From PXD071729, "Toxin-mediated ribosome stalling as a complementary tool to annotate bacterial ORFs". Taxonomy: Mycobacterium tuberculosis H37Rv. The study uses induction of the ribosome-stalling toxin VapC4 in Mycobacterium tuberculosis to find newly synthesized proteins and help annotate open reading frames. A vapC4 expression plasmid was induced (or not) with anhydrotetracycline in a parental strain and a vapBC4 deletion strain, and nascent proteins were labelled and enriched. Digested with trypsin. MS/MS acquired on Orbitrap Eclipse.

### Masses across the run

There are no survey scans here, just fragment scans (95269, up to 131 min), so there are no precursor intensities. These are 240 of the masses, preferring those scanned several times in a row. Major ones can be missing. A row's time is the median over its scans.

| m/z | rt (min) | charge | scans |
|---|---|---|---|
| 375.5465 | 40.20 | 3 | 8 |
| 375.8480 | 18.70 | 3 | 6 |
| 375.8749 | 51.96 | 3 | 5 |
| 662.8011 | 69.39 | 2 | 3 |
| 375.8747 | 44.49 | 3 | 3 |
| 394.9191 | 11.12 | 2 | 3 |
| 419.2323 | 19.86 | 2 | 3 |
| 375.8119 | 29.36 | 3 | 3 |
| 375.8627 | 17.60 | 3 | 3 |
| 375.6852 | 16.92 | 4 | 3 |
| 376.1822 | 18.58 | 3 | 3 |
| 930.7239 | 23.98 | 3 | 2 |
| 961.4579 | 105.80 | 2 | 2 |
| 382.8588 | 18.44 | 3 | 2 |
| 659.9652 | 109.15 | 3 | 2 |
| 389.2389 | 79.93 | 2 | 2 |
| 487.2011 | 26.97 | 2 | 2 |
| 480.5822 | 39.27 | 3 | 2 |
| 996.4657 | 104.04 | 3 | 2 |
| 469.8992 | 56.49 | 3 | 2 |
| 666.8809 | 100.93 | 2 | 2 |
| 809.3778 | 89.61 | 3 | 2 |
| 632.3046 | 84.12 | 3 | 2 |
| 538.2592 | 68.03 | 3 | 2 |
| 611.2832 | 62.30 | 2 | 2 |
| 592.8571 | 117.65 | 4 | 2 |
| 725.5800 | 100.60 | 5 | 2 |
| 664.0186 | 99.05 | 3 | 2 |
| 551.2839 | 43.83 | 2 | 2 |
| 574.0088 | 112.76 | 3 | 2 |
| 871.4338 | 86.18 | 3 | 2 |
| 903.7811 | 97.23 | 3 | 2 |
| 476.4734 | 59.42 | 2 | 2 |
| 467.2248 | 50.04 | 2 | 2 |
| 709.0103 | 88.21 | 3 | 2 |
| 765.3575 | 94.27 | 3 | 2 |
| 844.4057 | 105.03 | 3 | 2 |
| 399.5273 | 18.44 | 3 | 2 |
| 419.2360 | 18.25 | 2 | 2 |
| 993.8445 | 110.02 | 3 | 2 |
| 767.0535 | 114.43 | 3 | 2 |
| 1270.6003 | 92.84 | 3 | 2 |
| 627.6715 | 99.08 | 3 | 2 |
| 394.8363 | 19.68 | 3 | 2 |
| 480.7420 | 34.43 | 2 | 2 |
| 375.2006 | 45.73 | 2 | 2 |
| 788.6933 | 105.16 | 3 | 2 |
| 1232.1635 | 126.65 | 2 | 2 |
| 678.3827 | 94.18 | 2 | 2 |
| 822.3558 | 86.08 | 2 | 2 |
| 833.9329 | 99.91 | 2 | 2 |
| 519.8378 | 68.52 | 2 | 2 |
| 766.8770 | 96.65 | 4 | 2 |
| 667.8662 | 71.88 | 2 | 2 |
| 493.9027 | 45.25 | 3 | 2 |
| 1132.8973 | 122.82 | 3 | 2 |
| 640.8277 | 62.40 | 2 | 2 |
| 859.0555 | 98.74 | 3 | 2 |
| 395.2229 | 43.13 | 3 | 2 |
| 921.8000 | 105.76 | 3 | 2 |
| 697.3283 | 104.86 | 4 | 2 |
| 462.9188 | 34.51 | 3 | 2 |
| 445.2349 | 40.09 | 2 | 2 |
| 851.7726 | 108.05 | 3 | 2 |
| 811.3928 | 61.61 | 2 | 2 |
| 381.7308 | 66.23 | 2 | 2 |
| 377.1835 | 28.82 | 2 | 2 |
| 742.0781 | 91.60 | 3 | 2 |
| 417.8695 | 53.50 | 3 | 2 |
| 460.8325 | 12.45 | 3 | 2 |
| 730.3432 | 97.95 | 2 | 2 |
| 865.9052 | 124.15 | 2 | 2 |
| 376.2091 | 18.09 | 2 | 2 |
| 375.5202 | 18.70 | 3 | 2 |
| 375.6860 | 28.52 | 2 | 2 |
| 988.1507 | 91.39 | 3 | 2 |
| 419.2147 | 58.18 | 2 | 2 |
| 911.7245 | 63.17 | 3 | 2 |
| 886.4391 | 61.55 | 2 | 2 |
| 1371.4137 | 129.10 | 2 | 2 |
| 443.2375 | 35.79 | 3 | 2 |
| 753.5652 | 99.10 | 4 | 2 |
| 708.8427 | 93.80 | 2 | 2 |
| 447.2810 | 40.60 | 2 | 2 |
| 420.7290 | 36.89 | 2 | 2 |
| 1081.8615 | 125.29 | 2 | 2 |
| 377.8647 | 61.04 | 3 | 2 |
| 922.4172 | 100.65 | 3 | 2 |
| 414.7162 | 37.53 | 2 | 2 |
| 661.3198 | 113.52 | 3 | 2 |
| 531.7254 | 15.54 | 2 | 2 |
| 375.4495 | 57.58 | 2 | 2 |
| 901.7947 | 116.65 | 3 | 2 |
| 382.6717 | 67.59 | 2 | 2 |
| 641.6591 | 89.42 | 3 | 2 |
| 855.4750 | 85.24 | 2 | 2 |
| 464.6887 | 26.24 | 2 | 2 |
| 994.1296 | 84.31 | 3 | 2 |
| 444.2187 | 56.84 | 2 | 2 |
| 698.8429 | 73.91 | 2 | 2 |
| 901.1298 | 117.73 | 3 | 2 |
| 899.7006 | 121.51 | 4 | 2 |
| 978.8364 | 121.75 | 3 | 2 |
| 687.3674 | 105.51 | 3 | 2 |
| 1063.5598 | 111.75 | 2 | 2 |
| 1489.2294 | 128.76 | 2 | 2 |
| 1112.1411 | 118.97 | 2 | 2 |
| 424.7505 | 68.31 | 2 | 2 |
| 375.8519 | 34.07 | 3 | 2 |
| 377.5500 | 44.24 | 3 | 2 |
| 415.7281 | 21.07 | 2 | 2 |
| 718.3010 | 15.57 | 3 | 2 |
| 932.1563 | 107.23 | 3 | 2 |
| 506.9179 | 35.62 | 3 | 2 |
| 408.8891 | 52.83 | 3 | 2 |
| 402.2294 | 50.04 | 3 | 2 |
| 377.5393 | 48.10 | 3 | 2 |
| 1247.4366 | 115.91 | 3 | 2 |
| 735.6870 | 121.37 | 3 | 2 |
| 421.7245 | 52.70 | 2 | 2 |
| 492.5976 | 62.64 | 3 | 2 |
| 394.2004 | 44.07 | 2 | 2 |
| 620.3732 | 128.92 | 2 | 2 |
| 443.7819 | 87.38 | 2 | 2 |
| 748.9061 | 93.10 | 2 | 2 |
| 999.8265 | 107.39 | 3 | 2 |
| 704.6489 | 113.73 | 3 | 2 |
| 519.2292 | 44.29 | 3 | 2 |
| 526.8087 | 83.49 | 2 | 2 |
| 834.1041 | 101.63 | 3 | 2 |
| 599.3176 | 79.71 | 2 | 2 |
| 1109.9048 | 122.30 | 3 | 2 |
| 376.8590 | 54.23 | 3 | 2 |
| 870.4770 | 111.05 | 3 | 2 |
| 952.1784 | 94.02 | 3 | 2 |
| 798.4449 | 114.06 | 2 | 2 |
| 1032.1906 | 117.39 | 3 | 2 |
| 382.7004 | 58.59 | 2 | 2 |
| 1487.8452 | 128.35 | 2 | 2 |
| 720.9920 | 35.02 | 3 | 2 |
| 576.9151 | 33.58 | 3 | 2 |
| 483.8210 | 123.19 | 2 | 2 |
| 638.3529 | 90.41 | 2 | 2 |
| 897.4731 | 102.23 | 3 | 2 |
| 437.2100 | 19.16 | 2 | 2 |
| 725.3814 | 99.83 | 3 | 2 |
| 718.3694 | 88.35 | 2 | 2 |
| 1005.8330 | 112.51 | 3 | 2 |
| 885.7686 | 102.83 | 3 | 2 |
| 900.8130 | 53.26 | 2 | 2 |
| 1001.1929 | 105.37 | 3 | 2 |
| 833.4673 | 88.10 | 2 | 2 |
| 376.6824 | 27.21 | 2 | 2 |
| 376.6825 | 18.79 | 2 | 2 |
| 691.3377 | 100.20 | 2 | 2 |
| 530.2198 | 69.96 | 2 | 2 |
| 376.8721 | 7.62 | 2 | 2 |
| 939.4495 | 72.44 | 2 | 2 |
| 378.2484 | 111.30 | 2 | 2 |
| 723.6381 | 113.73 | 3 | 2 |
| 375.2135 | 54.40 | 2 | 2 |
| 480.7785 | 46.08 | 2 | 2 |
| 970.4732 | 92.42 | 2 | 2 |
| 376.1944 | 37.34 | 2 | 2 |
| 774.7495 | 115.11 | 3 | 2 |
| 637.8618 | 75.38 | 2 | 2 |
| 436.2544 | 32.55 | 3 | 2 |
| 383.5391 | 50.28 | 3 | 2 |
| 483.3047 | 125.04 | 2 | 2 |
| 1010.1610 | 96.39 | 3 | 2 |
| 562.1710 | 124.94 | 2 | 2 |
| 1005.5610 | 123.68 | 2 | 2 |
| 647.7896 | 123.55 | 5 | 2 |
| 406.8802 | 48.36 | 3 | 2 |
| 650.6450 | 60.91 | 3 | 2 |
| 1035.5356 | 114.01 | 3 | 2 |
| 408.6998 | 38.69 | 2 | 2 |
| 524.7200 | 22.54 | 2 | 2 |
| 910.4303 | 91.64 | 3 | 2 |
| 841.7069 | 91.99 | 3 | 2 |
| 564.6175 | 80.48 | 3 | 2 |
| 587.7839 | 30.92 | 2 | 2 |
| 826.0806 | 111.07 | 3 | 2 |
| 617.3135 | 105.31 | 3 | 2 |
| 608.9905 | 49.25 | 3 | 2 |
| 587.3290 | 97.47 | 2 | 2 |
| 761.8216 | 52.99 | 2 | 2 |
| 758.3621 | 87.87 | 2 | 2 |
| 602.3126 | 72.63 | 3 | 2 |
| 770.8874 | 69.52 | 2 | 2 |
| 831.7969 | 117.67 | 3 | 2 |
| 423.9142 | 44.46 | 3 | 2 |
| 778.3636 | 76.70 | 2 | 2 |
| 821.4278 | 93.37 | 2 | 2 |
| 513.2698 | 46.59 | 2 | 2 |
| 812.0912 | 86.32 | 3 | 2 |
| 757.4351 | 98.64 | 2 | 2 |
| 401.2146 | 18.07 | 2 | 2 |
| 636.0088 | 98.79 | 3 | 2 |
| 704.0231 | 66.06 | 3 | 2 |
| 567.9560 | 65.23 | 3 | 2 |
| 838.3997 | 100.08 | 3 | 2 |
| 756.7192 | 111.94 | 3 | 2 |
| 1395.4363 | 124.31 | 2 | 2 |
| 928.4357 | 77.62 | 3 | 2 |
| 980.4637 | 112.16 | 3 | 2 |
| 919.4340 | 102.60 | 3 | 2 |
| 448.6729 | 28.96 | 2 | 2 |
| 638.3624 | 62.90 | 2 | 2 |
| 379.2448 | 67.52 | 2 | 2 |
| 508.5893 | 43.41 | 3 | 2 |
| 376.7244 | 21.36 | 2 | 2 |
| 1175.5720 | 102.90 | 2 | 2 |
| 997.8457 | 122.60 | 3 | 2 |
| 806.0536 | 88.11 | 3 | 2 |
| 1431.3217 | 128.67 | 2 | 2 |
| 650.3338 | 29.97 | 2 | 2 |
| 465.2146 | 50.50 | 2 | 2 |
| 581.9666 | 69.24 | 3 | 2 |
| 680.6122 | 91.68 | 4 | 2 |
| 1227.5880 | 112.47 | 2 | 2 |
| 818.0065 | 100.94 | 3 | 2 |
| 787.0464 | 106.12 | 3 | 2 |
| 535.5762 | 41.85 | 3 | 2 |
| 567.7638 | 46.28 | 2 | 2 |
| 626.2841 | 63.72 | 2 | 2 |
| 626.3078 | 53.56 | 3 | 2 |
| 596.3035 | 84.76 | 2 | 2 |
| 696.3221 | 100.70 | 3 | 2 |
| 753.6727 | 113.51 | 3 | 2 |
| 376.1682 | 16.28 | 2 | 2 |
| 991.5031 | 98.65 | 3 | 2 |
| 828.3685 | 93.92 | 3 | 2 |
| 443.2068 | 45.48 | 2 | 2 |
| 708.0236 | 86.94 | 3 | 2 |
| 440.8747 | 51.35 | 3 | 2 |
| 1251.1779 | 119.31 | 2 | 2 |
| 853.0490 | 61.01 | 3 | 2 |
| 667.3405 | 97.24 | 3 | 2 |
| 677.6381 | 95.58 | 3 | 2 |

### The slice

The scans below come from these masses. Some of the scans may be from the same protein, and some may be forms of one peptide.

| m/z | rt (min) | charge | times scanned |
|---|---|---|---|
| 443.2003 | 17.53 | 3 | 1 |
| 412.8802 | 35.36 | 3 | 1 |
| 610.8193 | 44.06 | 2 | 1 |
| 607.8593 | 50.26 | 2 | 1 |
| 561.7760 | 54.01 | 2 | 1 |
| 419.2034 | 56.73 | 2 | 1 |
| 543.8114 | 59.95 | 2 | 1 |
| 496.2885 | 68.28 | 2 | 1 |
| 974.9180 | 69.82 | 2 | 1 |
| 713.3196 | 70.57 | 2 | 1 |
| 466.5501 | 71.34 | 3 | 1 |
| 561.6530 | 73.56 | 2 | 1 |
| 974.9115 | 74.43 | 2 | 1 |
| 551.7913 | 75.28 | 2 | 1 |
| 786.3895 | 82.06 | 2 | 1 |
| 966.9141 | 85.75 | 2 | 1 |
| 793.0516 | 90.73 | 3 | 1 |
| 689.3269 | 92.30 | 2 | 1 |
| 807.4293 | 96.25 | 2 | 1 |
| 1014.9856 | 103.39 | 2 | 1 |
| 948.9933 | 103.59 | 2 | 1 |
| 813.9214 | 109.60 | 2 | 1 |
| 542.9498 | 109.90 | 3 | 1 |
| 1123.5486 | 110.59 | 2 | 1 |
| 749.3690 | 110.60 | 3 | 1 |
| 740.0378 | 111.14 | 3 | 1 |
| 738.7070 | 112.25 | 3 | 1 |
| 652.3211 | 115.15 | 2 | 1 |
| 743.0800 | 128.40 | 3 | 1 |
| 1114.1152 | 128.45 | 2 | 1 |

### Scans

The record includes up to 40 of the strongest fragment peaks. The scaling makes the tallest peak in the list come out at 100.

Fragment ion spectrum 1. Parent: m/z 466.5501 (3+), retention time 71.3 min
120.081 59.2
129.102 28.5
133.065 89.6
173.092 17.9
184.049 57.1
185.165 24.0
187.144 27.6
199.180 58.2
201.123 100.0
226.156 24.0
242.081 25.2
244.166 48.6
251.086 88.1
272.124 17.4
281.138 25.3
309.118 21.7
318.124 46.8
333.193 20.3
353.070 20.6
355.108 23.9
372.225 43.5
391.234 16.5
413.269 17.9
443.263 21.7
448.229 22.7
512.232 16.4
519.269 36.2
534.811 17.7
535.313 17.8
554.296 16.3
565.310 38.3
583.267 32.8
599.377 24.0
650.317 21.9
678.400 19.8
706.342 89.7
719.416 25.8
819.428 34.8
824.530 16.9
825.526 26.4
Rank 1: AETLGDDIAW(kyn)M(ox)R (outside chance, 30%); another sequence or form (favoured, 70%)
Peak labels: 173.092 [a2] | 448.229 [y3-CH4SO] | 512.232 [y3] | 519.269 [y4-CH4SO] | 583.267 [y4]

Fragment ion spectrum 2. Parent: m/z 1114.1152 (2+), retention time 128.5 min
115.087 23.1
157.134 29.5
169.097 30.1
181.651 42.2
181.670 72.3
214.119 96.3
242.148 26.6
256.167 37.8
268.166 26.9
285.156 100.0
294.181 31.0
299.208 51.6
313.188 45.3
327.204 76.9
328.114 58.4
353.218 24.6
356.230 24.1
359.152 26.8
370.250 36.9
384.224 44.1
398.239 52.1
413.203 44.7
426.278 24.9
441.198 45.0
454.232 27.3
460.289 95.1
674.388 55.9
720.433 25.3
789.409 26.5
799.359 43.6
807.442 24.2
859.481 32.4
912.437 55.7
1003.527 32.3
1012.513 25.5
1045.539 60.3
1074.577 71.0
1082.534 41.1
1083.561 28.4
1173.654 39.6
Rank 1: AAAIAVPDDITEQLVAIIEFK (probable, 90%)
Peak labels: 115.087 [a2] | 214.119 [b3] | 294.181 [y2] | 299.208 [a4] | 327.204 [b4] | 398.239 [b5] | 720.433 [y6]
Looks chimeric with: VLHQNPAVADPMGAAFDYAAEVATIDVDALTR, 3+, precursor 1114.55. Ions: 460.289 [y4] | 674.388 [y6] | 789.409 [y7] | 859.481 [b8] | 1045.539 [b10] | 1074.577 [y10] | 1173.654 [y11]

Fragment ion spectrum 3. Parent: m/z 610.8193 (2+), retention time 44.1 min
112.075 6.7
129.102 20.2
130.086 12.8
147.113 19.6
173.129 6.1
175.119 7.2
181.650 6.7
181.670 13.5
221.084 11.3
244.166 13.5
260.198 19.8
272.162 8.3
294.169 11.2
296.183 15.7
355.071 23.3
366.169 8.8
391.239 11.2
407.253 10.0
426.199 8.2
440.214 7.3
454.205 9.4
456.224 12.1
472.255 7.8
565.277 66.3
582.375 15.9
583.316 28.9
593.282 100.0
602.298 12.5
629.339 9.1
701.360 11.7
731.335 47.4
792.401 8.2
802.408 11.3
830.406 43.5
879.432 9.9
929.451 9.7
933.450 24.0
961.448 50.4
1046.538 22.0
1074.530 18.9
Rank 1: RGSTAEEVMLK (secure, 99%)
Peak labels: 129.102 [y1-H2O] | 130.086 [y1-NH3] | 147.113 [y1] | 260.198 [y2] | 366.169 [b7^2+] | 391.239 [y3] | 456.224 [b5-NH3] | 602.298 [b6] | 731.335 [b7] | 802.408 [y7-NH3] | 830.406 [b8] | 933.450 [a9] | 961.448 [b9] | 1046.538 [a10] | 1074.530 [b10]
Looks chimeric with: SLAASYGTAPAGR, 2+, precursor 611.31. Ions: 175.119 [y1] | 272.162 [b3] | 629.339 [y7] | 792.401 [y8] | 879.432 [y9]

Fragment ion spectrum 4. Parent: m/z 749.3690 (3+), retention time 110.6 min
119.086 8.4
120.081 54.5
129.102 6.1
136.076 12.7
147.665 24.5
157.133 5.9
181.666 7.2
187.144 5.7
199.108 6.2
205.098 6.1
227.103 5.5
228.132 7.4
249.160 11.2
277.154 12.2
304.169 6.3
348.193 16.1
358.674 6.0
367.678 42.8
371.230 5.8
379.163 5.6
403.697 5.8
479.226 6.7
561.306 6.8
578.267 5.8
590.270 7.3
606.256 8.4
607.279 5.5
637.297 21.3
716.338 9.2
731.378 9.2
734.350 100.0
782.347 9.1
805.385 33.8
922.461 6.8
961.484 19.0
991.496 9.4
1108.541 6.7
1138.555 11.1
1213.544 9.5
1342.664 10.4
Rank 1: LYAVNPEFGFFGVAPGTNW(diox)K (probable, 85%); another sequence or form (outside chance, 15%)
Peak labels: 120.081 [F immonium] | 129.102 [y1-H2O] | 136.076 [Y immonium] | 199.108 [int. PE-CO] | 205.098 [int. FG] | 227.103 [int. PE] | 249.160 [a2] | 277.154 [b2] | 304.169 [int. FGV] | 348.193 [b3] | 358.674 [y6-H2O^2+] | 367.678 [y6^2+] | 479.226 [y3] | 561.306 [b5] | 578.267 [int. PEFGF] | 637.297 [y5] | 716.338 [y6-H2O] | 734.350 [y6] | 805.385 [y7] | 961.484 [y9] | 991.496 [b9] | 1108.541 [y10] | 1138.555 [b10] | 1342.664 [b12]

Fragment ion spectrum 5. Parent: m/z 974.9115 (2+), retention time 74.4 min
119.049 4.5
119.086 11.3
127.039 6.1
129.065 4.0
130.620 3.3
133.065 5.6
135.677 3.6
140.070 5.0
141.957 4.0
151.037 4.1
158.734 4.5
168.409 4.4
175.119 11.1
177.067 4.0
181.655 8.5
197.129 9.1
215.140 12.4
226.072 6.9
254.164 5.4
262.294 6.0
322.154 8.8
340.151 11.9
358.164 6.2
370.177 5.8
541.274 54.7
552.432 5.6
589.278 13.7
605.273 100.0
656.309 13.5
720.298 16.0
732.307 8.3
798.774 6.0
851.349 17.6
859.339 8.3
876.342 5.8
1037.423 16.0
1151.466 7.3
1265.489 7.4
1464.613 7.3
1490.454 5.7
Rank 1: EIDAGPTNNWMDPGEM(ox)R (secure, 99%)
Peak labels: 129.065 [int. AG] | 175.119 [y1] | 215.140 [a2] | 322.154 [y2] | 340.151 [b3-H2O] | 358.164 [b3] | 541.274 [y5-CH4SO] | 605.273 [y5] | 720.298 [y6] | 732.307 [y12^2+] | 851.349 [y7] | 1037.423 [y8] | 1151.466 [y9] | 1265.489 [y10]

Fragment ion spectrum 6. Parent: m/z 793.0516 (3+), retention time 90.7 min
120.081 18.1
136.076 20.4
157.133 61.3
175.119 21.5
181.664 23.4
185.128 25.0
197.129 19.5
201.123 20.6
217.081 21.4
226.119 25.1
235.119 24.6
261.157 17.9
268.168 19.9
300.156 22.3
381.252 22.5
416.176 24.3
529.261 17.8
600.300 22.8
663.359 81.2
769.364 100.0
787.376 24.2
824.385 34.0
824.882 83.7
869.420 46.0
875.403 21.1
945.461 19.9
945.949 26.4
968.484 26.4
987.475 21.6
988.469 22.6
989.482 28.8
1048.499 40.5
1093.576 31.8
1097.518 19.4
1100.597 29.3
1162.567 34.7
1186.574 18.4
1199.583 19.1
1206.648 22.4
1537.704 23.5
Rank 1: DW(kyn)QHGVFIGATLGSEQTAAAEGK (outside chance, 35%); another sequence or form (favoured, 65%)
Peak labels: 120.081 [F immonium] | 529.261 [y6-NH3] | 787.376 [prec-NH3^3+] | 987.475 [b8] | 1048.499 [y11] | 1097.518 [b10-H2O]

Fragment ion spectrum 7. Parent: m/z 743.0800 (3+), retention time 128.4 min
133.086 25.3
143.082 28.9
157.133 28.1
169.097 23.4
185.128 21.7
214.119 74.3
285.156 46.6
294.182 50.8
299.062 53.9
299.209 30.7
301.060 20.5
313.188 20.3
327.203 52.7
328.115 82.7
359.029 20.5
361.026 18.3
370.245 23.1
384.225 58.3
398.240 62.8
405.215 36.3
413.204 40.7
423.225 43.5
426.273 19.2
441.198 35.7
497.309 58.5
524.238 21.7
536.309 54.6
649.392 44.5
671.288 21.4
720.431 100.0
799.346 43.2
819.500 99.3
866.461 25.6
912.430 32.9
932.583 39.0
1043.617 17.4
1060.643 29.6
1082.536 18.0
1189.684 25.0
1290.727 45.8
The same neutral mass as scan 2, at another charge and at about the same time. The peaks in common include scan 2's b3, b4, b5, y2 and y6.
Rank 1: AAAIAVPDDITEQLVAIIEFK (secure, 99%)
Peak labels: 143.082 [b2] | 157.133 [int. AI-CO] | 185.128 [int. AI] | 214.119 [b3] | 294.182 [y2] | 299.209 [a4] | 327.203 [b4] | 328.115 [int. PDD] | 370.245 [a5] | 398.240 [b5] | 405.215 [y3-H2O] | 423.225 [y3] | 441.198 [int. PDDI] | 497.309 [b6] | 536.309 [y4] | 649.392 [y5] | 671.288 [int. PDDITE] | 720.431 [y6] | 819.500 [y7] | 932.583 [y8] | 1043.617 [y9-NH3] | 1060.643 [y9] | 1189.684 [y10] | 1290.727 [y11]

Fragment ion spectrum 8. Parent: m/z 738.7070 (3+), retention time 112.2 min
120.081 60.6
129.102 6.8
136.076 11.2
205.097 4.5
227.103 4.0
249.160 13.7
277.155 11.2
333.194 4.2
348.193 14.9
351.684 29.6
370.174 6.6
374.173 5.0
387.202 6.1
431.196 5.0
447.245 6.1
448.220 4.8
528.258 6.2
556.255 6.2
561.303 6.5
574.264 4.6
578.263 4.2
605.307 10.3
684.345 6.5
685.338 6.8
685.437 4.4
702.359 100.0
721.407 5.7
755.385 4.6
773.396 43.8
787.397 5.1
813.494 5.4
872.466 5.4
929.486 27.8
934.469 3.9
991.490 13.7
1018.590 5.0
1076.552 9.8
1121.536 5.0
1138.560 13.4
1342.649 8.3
Relative to scan 4, this peptide measures about 31.99 Da lighter. The peaks in common include that scan's b2, b3, b5, b9, b10 and b12. Moved by the same mass, divided by the ion's charge: that scan's y5 to 605.307, y6 to 702.359, y6^2+ to 351.684, y7 to 773.396, y9 to 929.486.
Rank 1: LYAVNPEFGFFGVAPGTNWK (secure, 99%)
Peak labels: 120.081 [F immonium] | 129.102 [y1-H2O] | 136.076 [Y immonium] | 205.097 [int. FG] | 227.103 [int. PE] | 249.160 [a2] | 277.155 [b2] | 333.194 [y2] | 348.193 [b3] | 351.684 [y6^2+] | 370.174 [int. PGTN] | 374.173 [int. PEF] | 387.202 [y7^2+] | 431.196 [int. PEFG] | 448.220 [int. YAVN] | 556.255 [int. PGTNW] | 561.303 [b5] | 578.263 [int. PEFGF] | 605.307 [y5] | 684.345 [y6-H2O] | 685.338 [y6-NH3] | 702.359 [y6] | 755.385 [y7-H2O] | 773.396 [y7] | 787.397 [b7] | 872.466 [y8] | 929.486 [y9] | 934.469 [b8] | 991.490 [b9] | 1076.552 [y10] | 1121.536 [b10-NH3] | 1138.560 [b10] | 1342.649 [b12]

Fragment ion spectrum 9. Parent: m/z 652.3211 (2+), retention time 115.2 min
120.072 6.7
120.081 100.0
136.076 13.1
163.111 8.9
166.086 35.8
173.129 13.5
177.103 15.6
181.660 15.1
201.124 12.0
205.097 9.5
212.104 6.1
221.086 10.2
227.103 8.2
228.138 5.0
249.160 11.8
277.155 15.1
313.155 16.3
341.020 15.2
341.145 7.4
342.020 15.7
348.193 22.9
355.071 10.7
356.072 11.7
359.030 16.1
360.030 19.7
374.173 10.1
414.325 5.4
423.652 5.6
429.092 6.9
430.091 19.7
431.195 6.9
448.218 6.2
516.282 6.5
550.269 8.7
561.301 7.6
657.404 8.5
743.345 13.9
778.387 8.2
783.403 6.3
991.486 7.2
Against scan 8, the neutral mass is about 910.47 Da lighter. Recurring here: scan 8's b2, b3, b5 and b9. Moved by the same mass: scan 8's y10 to 166.086 (y1 here).
Rank 1: LYAVNPEFGFF (secure, 99%)
Peak labels: 120.081 [F immonium] | 136.076 [Y immonium] | 166.086 [y1] | 177.103 [int. FG-CO] | 205.097 [int. FG] | 212.104 [int. NP] | 227.103 [int. PE] | 249.160 [a2] | 277.155 [b2] | 313.155 [y2] | 341.145 [int. NPE] | 348.193 [b3] | 374.173 [int. PEF] | 431.195 [int. PEFG] | 448.218 [int. YAVN] | 561.301 [b5] | 743.345 [y6] | 991.486 [b9]

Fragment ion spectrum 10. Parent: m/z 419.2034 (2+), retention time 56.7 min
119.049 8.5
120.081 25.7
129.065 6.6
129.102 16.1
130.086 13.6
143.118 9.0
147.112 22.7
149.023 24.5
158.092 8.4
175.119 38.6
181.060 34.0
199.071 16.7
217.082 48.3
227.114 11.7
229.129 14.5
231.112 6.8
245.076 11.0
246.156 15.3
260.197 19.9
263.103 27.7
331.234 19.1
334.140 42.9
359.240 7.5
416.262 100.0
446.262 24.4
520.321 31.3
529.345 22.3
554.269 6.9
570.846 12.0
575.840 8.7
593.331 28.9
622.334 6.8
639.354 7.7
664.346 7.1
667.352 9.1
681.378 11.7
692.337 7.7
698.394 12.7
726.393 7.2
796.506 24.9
Rank 1: DEFDALK (secure, 99%)
Peak labels: 120.081 [F immonium] | 129.102 [y1-H2O] | 130.086 [y1-NH3] | 147.112 [y1] | 217.082 [a2] | 245.076 [b2] | 260.197 [y2] | 331.234 [y3] | 334.140 [int. FDA] | 446.262 [y4] | 593.331 [y5]
Looks chimeric with: NTSRPGLIGIAR, 3+, precursor 418.91. Ions: 175.119 [y1] | 246.156 [y2] | 359.240 [y3] | 416.262 [y4] | 529.345 [y5] | 726.393 [b7] | 796.506 [y8]

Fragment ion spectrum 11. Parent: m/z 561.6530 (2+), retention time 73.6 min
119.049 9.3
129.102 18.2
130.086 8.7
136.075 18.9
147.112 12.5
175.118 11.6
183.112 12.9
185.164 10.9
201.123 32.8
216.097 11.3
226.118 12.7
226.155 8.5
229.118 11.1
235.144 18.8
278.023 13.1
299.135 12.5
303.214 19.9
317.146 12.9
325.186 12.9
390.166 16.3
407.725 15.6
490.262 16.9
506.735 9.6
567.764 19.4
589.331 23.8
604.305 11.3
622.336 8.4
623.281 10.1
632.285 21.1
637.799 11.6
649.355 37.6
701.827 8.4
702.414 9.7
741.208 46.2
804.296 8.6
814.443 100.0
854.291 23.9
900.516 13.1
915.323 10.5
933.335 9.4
Rank 1: unassigned

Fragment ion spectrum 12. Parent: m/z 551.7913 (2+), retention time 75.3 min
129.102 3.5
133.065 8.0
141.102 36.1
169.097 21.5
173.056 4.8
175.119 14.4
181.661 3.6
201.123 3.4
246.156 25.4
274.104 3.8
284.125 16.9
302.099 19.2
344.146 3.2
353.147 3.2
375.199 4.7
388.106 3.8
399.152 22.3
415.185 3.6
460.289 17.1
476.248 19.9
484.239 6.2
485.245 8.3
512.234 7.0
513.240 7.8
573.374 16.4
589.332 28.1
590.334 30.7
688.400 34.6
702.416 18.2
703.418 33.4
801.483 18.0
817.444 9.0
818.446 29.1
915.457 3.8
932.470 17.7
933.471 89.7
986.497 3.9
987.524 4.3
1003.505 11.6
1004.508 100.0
Rank 1: N(deam)GELDISVVR (secure, 98%)
Peak labels: 173.056 [b2] | 175.119 [y1] | 274.104 [a3] | 302.099 [b3] | 415.185 [b4] | 460.289 [y4] | 573.374 [y5] | 688.400 [y6] | 801.483 [y7]

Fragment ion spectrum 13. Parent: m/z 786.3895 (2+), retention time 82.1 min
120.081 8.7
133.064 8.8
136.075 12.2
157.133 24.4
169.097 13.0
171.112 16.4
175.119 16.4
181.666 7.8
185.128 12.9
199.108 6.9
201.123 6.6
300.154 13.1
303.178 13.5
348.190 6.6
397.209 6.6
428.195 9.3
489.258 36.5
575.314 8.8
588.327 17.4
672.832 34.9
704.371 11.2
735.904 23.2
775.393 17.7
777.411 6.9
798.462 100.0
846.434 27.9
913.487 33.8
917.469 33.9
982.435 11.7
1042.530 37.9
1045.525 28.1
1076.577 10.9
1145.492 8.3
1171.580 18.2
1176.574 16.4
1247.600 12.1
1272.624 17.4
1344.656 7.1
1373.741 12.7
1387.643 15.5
Rank 1: ALDTEEDPIVWQR (secure, 99%)
Peak labels: 157.133 [a2] | 175.119 [y1] | 185.128 [b2] | 300.154 [b3] | 303.178 [y2] | 489.258 [y3] | 588.327 [y4] | 798.462 [y6] | 913.487 [y7] | 1042.530 [y8] | 1171.580 [y9] | 1272.624 [y10] | 1387.643 [y11]
Looks chimeric with: DLPAMQAAAETAVER, 2+, precursor 786.89. Ions: 397.209 [b4] | 575.314 [y5] | 775.393 [y7] | 846.434 [y8] | 917.469 [y9] | 1045.525 [y10] | 1176.574 [y11] | 1247.600 [y12] | 1344.656 [y13]

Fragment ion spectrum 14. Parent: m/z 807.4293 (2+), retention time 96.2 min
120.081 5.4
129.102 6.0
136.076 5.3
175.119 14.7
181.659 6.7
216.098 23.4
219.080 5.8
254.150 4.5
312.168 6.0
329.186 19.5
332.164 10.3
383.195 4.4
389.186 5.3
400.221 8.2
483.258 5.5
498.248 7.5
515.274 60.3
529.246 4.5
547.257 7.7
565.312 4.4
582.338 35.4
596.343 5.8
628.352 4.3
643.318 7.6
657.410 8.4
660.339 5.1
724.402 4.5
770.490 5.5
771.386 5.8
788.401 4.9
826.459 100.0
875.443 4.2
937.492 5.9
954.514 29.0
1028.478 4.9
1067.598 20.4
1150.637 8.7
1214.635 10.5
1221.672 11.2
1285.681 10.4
Rank 1: TNLAM(ox)LQPTIPGWR (secure, 99%)
Peak labels: 175.119 [y1] | 216.098 [b2] | 219.080 [int. AM(ox)] | 329.186 [b3] | 332.164 [int. LAM(ox)] | 383.195 [b4-NH3] | 389.186 [int. M(ox)LQ] | 400.221 [b4] | 483.258 [b5-CH4SO] | 498.248 [y4-NH3] | 515.274 [y4] | 529.246 [b5-H2O] | 547.257 [b5] | 596.343 [b6-CH4SO] | 628.352 [y5] | 643.318 [b6-NH3] | 660.339 [b6] | 724.402 [b7-CH4SO] | 788.401 [b7] | 826.459 [y7] | 937.492 [y8-NH3] | 954.514 [y8] | 1067.598 [y9] | 1150.637 [y10-CH4SO] | 1214.635 [y10] | 1221.672 [y11-CH4SO] | 1285.681 [y11]

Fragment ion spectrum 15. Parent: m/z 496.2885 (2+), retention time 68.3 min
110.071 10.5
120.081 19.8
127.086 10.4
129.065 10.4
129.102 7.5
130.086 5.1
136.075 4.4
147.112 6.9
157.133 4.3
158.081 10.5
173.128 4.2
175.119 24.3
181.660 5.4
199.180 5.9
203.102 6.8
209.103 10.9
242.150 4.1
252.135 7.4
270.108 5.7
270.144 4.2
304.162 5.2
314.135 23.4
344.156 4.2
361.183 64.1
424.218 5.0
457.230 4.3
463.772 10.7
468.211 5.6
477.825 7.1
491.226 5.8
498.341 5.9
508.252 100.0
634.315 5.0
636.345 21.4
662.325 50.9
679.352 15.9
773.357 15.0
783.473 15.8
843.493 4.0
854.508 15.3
Rank 1: HAGLDLLPR (secure, 99%)
Peak labels: 110.071 [H immonium] | 175.119 [y1] | 209.103 [b2] | 304.162 [b6^2+] | 498.341 [y4] | 783.473 [y7] | 854.508 [y8]

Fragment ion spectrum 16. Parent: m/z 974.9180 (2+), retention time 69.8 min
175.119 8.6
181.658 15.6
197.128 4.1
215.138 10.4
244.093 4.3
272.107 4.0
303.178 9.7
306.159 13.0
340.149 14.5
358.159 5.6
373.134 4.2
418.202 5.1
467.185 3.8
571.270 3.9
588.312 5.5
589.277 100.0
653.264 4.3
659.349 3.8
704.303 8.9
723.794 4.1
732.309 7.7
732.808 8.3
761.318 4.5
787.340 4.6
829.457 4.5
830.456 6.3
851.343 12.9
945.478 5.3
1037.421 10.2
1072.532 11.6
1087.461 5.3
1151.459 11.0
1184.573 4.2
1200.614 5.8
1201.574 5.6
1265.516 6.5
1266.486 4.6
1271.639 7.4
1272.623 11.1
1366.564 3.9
Same precursor as scan 5, but 5 min earlier. A modification may sit on another residue here, which would move the fragments between the two sites. The peaks in common include scan 5's b3, y1, y7, y8, y9, y10 and y12^2+.
Rank 1: EIDAGPTNNWM(ox)DPGEMR (probable, 90%)
Peak labels: 175.119 [y1] | 215.138 [a2] | 244.093 [int. DAG] | 306.159 [y2] | 340.149 [b3-H2O] | 358.159 [b3] | 571.270 [y5-H2O] | 589.277 [y5] | 704.303 [y6] | 723.794 [y12-NH3^2+] | 732.309 [y12^2+] | 732.808 [y12^2+ isotope] | 787.340 [y14-H2O^2+] | 851.343 [y7] | 1037.421 [y8] | 1087.461 [y9-CH4SO] | 1151.459 [y9] | 1265.516 [y10] | 1366.564 [y11]

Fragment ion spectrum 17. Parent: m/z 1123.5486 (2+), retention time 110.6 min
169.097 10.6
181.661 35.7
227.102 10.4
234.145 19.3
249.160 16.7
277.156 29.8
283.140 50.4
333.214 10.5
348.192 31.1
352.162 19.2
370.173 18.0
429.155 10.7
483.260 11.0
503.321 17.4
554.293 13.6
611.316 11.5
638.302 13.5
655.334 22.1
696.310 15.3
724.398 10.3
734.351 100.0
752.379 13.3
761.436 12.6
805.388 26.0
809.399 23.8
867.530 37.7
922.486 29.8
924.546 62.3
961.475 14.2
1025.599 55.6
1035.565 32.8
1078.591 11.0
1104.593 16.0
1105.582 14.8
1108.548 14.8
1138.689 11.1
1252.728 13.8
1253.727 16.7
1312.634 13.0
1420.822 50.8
Rank 1: LYAVNPEFGFFGVAPGTNW(diox)K (outside chance, 35%); another sequence or form (favoured, 65%)
Peak labels: 249.160 [a2] | 277.156 [b2] | 348.192 [b3] | 370.173 [int. PGTN] | 734.351 [y6] | 805.388 [y7] | 961.475 [y9] | 1108.548 [y10] | 1312.634 [y12]

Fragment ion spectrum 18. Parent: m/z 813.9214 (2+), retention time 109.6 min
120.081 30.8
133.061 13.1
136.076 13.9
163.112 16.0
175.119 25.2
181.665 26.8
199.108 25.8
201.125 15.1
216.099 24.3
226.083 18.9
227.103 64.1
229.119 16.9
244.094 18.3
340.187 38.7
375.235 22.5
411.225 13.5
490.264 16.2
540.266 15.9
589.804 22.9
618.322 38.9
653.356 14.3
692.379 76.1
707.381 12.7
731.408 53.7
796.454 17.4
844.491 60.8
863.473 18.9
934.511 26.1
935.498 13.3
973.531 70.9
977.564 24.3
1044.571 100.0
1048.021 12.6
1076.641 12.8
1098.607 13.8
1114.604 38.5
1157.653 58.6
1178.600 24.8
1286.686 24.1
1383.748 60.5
Rank 1: NEPELAELLQDSLR (secure, 99%)
Peak labels: 175.119 [y1] | 199.108 [int. EP-CO] | 201.125 [int. SL] | 216.099 [a2] | 226.083 [b2-H2O] | 227.103 [int. EP] | 244.094 [b2] | 340.187 [int. PEL] | 375.235 [y3] | 411.225 [int. PELA] | 490.264 [y4] | 540.266 [int. PELAE] | 618.322 [y5] | 653.356 [int. PELAEL] | 692.379 [y12^2+] | 731.408 [y6] | 844.491 [y7] | 973.531 [y8] | 1044.571 [y9] | 1157.653 [y10] | 1286.686 [y11] | 1383.748 [y12]

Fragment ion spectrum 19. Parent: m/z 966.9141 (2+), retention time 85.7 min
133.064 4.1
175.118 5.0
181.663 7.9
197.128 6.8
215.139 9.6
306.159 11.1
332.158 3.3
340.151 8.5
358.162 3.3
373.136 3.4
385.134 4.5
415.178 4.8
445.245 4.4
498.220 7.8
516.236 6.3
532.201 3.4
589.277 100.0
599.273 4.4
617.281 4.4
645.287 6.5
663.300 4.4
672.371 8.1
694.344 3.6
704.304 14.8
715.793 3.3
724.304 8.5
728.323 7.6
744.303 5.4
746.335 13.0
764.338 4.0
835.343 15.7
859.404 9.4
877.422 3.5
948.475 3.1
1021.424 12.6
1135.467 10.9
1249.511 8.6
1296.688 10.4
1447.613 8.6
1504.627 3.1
Compared with scan 5, this peptide measures about 15.99 Da lighter. Shared peaks include scan 5's b3 and y1. Shifted by that mass: that scan's y2 to 306.159, y5 to 589.277, y6 to 704.304, y7 to 835.343, y8 to 1021.424.
Rank 1: EIDAGPTNNWMDPGEMR (secure, 99%)
Peak labels: 175.118 [y1] | 215.139 [a2] | 306.159 [y2] | 340.151 [b3-H2O] | 358.162 [b3] | 589.277 [y5] | 704.304 [y6] | 715.793 [y12-NH3^2+] | 724.304 [y12^2+] | 744.303 [y13-NH3^2+] | 835.343 [y7] | 1021.424 [y8] | 1135.467 [y9] | 1249.511 [y10] | 1447.613 [y12] | 1504.627 [y13]

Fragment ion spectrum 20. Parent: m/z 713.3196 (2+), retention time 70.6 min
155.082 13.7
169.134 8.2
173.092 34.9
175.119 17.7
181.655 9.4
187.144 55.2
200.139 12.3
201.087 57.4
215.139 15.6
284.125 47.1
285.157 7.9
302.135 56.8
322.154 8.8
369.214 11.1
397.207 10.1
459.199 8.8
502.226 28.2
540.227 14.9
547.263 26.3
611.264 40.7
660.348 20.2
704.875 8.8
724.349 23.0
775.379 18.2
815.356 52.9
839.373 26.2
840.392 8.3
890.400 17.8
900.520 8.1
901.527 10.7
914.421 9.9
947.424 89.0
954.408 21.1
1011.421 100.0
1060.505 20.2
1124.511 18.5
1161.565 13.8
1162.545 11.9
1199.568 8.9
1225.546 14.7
Rank 1: AETLGDDIAW(diox)M(ox)R (probable, 90%)
Peak labels: 173.092 [a2] | 175.119 [y1] | 187.144 [int. TL-CO] | 201.087 [b2] | 215.139 [int. TL] | 284.125 [b3-H2O] | 302.135 [b3] | 322.154 [y2] | 397.207 [b4-H2O] | 540.227 [y3] | 547.263 [y4-CH4SO] | 611.264 [y4] | 660.348 [y5-CH4SO] | 724.349 [y5] | 775.379 [y6-CH4SO] | 839.373 [y6] | 890.400 [y7-CH4SO] | 947.424 [y8-CH4SO] | 954.408 [y7] | 1011.421 [y8] | 1060.505 [y9-CH4SO] | 1124.511 [y9] | 1225.546 [y10]

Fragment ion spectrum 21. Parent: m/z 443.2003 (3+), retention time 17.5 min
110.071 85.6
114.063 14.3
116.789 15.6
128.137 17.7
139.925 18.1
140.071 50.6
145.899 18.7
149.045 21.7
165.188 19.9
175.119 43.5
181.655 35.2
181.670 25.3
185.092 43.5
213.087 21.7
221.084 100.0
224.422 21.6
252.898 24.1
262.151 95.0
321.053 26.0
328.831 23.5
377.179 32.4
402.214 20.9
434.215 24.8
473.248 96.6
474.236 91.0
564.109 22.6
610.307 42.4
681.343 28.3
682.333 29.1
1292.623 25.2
Rank 1: ETETN(deam)AAHPNSR (uncertain, 60%); ETETNAAHPN(deam)SR (outside chance, 30%)
Positional isomers that this scan does not fully resolve.
Peak labels for the first candidate: 110.071 [H immonium] | 175.119 [y1] | 213.087 [b2-H2O] | 262.151 [y2] | 473.248 [y4] | 610.307 [y5] | 681.343 [y6]

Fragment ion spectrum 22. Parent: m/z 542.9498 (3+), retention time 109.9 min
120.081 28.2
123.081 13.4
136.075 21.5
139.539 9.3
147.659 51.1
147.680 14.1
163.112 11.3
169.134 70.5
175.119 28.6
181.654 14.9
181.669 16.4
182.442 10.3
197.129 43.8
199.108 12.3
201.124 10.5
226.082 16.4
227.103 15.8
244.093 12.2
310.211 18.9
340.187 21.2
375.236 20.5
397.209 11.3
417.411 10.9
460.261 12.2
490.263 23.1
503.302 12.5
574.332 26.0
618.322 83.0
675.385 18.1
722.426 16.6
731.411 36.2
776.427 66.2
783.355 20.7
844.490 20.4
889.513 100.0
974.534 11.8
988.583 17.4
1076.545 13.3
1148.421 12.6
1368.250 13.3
Same neutral mass as scan 18, at another charge and at about the same time. Recurring here: that scan's b2, y1, y3, y4, y5, y6 and y7.
Rank 1: NEPELAELLQDSLR (secure, 99%)
Peak labels: 175.119 [y1] | 226.082 [b2-H2O] | 244.093 [b2] | 340.187 [int. PEL] | 375.236 [y3] | 490.263 [y4] | 618.322 [y5] | 731.411 [y6] | 783.355 [b7] | 844.490 [y7]

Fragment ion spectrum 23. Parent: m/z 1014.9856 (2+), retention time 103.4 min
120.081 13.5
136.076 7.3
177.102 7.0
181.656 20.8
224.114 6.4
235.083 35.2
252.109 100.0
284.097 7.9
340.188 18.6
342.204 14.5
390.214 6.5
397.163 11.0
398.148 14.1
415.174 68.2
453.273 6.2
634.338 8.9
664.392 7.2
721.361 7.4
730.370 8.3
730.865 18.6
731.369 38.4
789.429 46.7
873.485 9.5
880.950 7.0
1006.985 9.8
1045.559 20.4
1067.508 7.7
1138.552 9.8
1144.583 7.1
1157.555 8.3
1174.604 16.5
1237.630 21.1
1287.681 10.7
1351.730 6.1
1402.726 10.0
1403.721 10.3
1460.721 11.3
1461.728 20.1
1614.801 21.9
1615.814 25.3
Rank 1: NHYPDDIEATIQEITGGR (probable, 90%)
Peak labels: 136.076 [Y immonium] | 224.114 [a2] | 235.083 [b2-NH3] | 252.109 [b2] | 390.214 [y4] | 397.163 [b3-H2O] | 398.148 [b3-NH3] | 415.174 [b3] | 873.485 [y8] | 1045.559 [y10] | 1174.604 [y11] | 1287.681 [y12] | 1402.726 [y13] | 1403.721 [y13 isotope] | 1614.801 [y15] | 1615.814 [y15 isotope]

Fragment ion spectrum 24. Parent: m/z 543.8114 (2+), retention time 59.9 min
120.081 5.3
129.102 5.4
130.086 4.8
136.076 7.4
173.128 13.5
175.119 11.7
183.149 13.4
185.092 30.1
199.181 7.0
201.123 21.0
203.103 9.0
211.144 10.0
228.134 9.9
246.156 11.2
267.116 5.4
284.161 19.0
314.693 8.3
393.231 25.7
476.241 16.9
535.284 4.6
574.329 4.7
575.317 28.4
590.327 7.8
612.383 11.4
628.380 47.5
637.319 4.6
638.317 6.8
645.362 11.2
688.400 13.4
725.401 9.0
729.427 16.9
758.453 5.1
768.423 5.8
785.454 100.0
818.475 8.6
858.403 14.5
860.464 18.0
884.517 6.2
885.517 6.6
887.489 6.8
Rank 1: TTVPLVTEAR (secure, 99%)
Peak labels: 173.128 [int. TV-CO] | 175.119 [y1] | 183.149 [int. PL-CO] | 185.092 [b2-H2O] | 201.123 [int. TV] | 203.103 [b2] | 211.144 [int. PL] | 246.156 [y2] | 284.161 [b3-H2O] | 393.231 [y7^2+] | 476.241 [y4] | 575.317 [y5] | 688.400 [y6] | 768.423 [y7-NH3] | 785.454 [y7] | 884.517 [y8] | 885.517 [y8 isotope]

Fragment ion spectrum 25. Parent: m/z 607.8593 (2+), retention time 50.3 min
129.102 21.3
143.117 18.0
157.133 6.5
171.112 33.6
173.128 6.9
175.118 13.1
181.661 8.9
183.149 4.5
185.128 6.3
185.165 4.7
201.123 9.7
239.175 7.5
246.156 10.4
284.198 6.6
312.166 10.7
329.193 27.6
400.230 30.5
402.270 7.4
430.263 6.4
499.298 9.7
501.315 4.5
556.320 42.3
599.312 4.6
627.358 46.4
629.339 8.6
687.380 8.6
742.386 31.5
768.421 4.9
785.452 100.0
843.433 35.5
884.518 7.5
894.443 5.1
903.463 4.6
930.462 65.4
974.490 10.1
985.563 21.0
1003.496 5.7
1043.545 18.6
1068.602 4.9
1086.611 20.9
Against scan 24, the neutral mass is about 128.10 Da heavier. Shared peaks include that scan's y1, y2, y7 and y8.
Rank 1: KTTVPLVTEAR (secure, 99%)
Peak labels: 175.118 [y1] | 246.156 [y2] | 402.270 [a4] | 430.263 [b4] | 768.421 [y7-NH3] | 785.452 [y7] | 884.518 [y8] | 985.563 [y9] | 1068.602 [y10-H2O] | 1086.611 [y10]
Looks chimeric with: VALSTDAGVAPGR, 2+, precursor 607.33. Ions: 171.112 [b2] | 284.198 [b3] | 329.193 [y3] | 400.230 [y4] | 499.298 [y5] | 556.320 [y6] | 627.358 [y7] | 742.386 [y8] | 843.433 [y9] | 930.462 [y10] | 1043.545 [y11]

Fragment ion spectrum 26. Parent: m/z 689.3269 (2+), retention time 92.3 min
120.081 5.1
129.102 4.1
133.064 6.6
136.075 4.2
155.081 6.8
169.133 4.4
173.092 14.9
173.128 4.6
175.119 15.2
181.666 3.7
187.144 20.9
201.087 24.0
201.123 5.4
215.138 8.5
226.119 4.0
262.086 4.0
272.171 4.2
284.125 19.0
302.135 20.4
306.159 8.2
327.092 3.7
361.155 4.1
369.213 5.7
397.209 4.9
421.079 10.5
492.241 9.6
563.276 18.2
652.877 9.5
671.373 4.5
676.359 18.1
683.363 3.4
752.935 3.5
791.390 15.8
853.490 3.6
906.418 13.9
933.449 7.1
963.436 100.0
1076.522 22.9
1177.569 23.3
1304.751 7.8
Against scan 20, the neutral mass is about 47.99 Da lighter. Shared peaks include that scan's b2, b3 and y1. Shifted by that mass: that scan's y3 to 492.241, y4 to 563.276, y5 to 676.359, y6 to 791.390, y7 to 906.418.
Rank 1: AETLGDDIAWMR (secure, 99%)
Peak labels: 173.092 [a2] | 175.119 [y1] | 187.144 [int. TL-CO] | 201.087 [b2] | 215.138 [int. TL] | 284.125 [b3-H2O] | 302.135 [b3] | 306.159 [y2] | 397.209 [b4-H2O] | 492.241 [y3] | 563.276 [y4] | 676.359 [y5] | 791.390 [y6] | 906.418 [y7] | 963.436 [y8] | 1076.522 [y9] | 1177.569 [y10]

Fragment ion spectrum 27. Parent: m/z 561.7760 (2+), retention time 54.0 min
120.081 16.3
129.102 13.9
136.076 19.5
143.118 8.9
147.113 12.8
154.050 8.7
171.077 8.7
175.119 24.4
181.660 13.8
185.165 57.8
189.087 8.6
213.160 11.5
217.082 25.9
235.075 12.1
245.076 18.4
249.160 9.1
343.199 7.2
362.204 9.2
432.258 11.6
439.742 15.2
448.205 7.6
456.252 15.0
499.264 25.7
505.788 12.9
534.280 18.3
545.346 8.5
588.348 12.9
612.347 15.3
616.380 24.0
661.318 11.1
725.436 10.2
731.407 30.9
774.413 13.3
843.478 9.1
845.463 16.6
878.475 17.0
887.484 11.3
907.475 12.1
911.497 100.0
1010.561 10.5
Relative to scan 10, this peptide measures about 285.15 Da heavier. The peaks in common include that scan's b2. Shifted by that mass: that scan's y1 to 432.258 (y3 here), y2 to 545.346 (y4 here), y3 to 616.380 (y5 here), y4 to 731.407 (y6 here), y5 to 878.475 (y7 here).
Rank 1: DEFDALKER (secure, 99%)
Peak labels: 120.081 [F immonium] | 175.119 [y1] | 217.082 [a2] | 245.076 [b2] | 432.258 [y3] | 439.742 [y7^2+] | 545.346 [y4] | 616.380 [y5] | 731.407 [y6] | 878.475 [y7]
Looks chimeric with: LVGEILHGTGK, 2+, precursor 562.33. Ions: 147.113 [y1] | 213.160 [b2] | 362.204 [y4] | 499.264 [y5] | 612.347 [y6] | 725.436 [y7] | 911.497 [y9] | 1010.561 [y10]

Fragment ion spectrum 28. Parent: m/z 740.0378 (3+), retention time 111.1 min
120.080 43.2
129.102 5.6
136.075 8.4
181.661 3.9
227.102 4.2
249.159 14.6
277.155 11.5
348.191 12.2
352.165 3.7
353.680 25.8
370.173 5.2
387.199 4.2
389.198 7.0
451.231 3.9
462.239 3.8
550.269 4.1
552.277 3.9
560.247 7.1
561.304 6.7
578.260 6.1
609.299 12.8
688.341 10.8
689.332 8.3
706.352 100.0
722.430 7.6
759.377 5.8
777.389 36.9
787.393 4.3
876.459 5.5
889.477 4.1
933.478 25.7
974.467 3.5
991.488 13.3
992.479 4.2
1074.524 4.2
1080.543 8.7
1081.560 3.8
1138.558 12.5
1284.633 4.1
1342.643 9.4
Against scan 8, the neutral mass is about 3.99 Da heavier. The peaks in common include that scan's b2, b3, b5, b7, b9, b10 and b12. Moved by the same mass, divided by the ion's charge: scan 8's y5 to 609.299, y6 to 706.352, y6^2+ to 353.680, y7 to 777.389, y7^2+ to 389.198.
Rank 1: LYAVNPEFGFFGVAPGTNW(kyn)K (probable, 90%)
Peak labels: 120.080 [F immonium] | 129.102 [y1-H2O] | 136.075 [Y immonium] | 227.102 [int. PE] | 249.159 [a2] | 277.155 [b2] | 348.191 [b3] | 352.165 [int. FGF] | 353.680 [y6^2+] | 370.173 [int. PGTN] | 389.198 [y7^2+] | 451.231 [y3] | 552.277 [y4] | 560.247 [int. PGTNW(kyn)] | 561.304 [b5] | 578.260 [int. PEFGF] | 609.299 [y5] | 688.341 [y6-H2O] | 689.332 [y6-NH3] | 706.352 [y6] | 759.377 [y7-H2O] | 777.389 [y7] | 787.393 [b7] | 876.459 [y8] | 933.478 [y9] | 974.467 [b9-NH3] | 991.488 [b9] | 1080.543 [y10] | 1138.558 [b10] | 1284.633 [y12] | 1342.643 [b12]

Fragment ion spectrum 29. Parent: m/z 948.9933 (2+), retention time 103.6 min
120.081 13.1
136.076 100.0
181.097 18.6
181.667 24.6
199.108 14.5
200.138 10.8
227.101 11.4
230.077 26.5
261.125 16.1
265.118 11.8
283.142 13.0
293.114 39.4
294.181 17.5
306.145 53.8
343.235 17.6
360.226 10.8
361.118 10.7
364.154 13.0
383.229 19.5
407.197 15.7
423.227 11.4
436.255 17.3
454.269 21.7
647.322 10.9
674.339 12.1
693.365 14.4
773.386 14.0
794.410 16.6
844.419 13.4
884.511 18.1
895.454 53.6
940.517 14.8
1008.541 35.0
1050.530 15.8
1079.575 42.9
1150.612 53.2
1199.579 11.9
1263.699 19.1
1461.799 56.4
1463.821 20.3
Rank 1: AAYEPTLAALTTTMTAAAK via the M+1 peak (secure, 99%)
Peak labels: 136.076 [Y immonium] | 181.097 [int. PT-H2O] | 199.108 [int. PT] | 200.138 [y2-H2O] | 227.101 [int. EP] | 265.118 [int. YE-CO] | 293.114 [int. YE] | 306.145 [b3] | 360.226 [y4] | 383.229 [int. PTLA] | 454.269 [int. PTLAA] | 693.365 [y7] | 794.410 [y8] | 895.454 [y9] | 1008.541 [y10] | 1079.575 [y11] | 1150.612 [y12] | 1263.699 [y13] | 1461.799 [y15]

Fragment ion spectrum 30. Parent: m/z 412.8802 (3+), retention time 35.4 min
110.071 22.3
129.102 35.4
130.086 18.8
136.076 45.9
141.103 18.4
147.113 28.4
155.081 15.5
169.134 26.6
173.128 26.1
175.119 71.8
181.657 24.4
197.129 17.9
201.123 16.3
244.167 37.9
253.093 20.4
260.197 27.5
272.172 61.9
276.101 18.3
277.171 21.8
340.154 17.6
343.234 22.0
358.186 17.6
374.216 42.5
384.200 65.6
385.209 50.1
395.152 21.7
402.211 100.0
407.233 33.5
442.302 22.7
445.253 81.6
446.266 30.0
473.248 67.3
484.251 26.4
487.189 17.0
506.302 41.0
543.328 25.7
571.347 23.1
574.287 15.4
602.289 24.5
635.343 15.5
Relative to scan 3, this peptide measures about 15.99 Da heavier. Recurring here: scan 3's b6, y1 and y2. Shifted by that mass: scan 3's y3 to 407.233.
Rank 1: RGSTAEEVM(ox)LK (secure, 99%)
Peak labels: 129.102 [y1-H2O] | 130.086 [y1-NH3] | 147.113 [y1] | 260.197 [y2] | 343.234 [y3-CH4SO] | 374.216 [a4] | 384.200 [b4-H2O] | 402.211 [b4] | 407.233 [y3] | 442.302 [y4-CH4SO] | 445.253 [a5] | 473.248 [b5] | 506.302 [y4] | 571.347 [y5-CH4SO] | 602.289 [b6] | 635.343 [y5]

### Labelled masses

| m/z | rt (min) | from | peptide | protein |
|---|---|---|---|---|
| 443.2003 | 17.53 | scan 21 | ETETN(deam)AAHPNSR (site uncertain) | pckG |
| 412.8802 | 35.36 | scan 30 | RGSTAEEVM(ox)LK | fadD26 |
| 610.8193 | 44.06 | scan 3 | RGSTAEEVMLK | fadD26 |
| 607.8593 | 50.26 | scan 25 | KTTVPLVTEAR | pckG |
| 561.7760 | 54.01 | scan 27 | DEFDALKER | pckG |
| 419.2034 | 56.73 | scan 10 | DEFDALK | pckG |
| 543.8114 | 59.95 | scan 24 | TTVPLVTEAR | pckG |
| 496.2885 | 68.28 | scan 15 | HAGLDLLPR | mce2R |
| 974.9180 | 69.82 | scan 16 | EIDAGPTNNWM(ox)DPGEMR | pckG |
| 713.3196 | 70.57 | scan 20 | AETLGDDIAW(diox)M(ox)R | pckG |
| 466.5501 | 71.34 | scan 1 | AETLGDDIAW(kyn)M(ox)R (only a guess) | pckG, if the peptide is right |
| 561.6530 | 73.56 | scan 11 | unlabelled | - |
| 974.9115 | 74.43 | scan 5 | EIDAGPTNNWMDPGEM(ox)R | pckG |
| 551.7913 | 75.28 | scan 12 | N(deam)GELDISVVR | mce2R |
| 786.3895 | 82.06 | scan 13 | ALDTEEDPIVWQR | mce2R |
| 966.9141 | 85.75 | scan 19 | EIDAGPTNNWMDPGEMR | pckG |
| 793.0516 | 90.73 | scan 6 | DW(kyn)QHGVFIGATLGSEQTAAAEGK (only a guess) | pckG, if the peptide is right |
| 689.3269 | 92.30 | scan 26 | AETLGDDIAWMR | pckG |
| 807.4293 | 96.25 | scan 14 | TNLAM(ox)LQPTIPGWR | pckG |
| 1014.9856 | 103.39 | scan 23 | NHYPDDIEATIQEITGGR | fadD26 |
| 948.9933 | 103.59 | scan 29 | AAYEPTLAALTTTMTAAAK via the M+1 peak | mce2R |
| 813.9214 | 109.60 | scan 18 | NEPELAELLQDSLR | mce2R |
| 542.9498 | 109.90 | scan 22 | NEPELAELLQDSLR | mce2R |
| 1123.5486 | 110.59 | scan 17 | LYAVNPEFGFFGVAPGTNW(diox)K (only a guess) | pckG, if the peptide is right |
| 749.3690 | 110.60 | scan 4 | LYAVNPEFGFFGVAPGTNW(diox)K | pckG |
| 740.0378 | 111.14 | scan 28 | LYAVNPEFGFFGVAPGTNW(kyn)K | pckG |
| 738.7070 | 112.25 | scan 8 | LYAVNPEFGFFGVAPGTNWK | pckG |
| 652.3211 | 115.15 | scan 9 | LYAVNPEFGFF | pckG |
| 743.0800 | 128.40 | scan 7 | AAAIAVPDDITEQLVAIIEFK | fadD26 |
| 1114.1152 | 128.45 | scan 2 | AAAIAVPDDITEQLVAIIEFK | fadD26 |

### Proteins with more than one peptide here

- Scans 2, 3, 7, 23 and 30: 3 peptides of Long-chain-fatty-acid--AMP ligase FadD26 (fadD26, P9WQ43). These scans cover residues 473-511 and 513-523 of its 583 residues.
- Scans 4, 5, 8, 9, 10, 14, 16, 19, 20, 21, 24, 25, 26, 27 and 28: 10 peptides of Phosphoenolpyruvate carboxykinase [GTP] (pckG, P9WIH3). These scans cover residues 93-109, 276-301, 308-327, 378-389, 422-432 and 596-604 of its 606 residues. Scans 1, 6 and 17 may belong here too.
- Scans 12, 13, 15, 18, 22 and 29: 5 peptides of HTH-type transcriptional regulator Mce2R (mce2R, P9WMG5). These scans cover residues 80-88, 93-102, 123-149 and 176-194 of its 240 residues.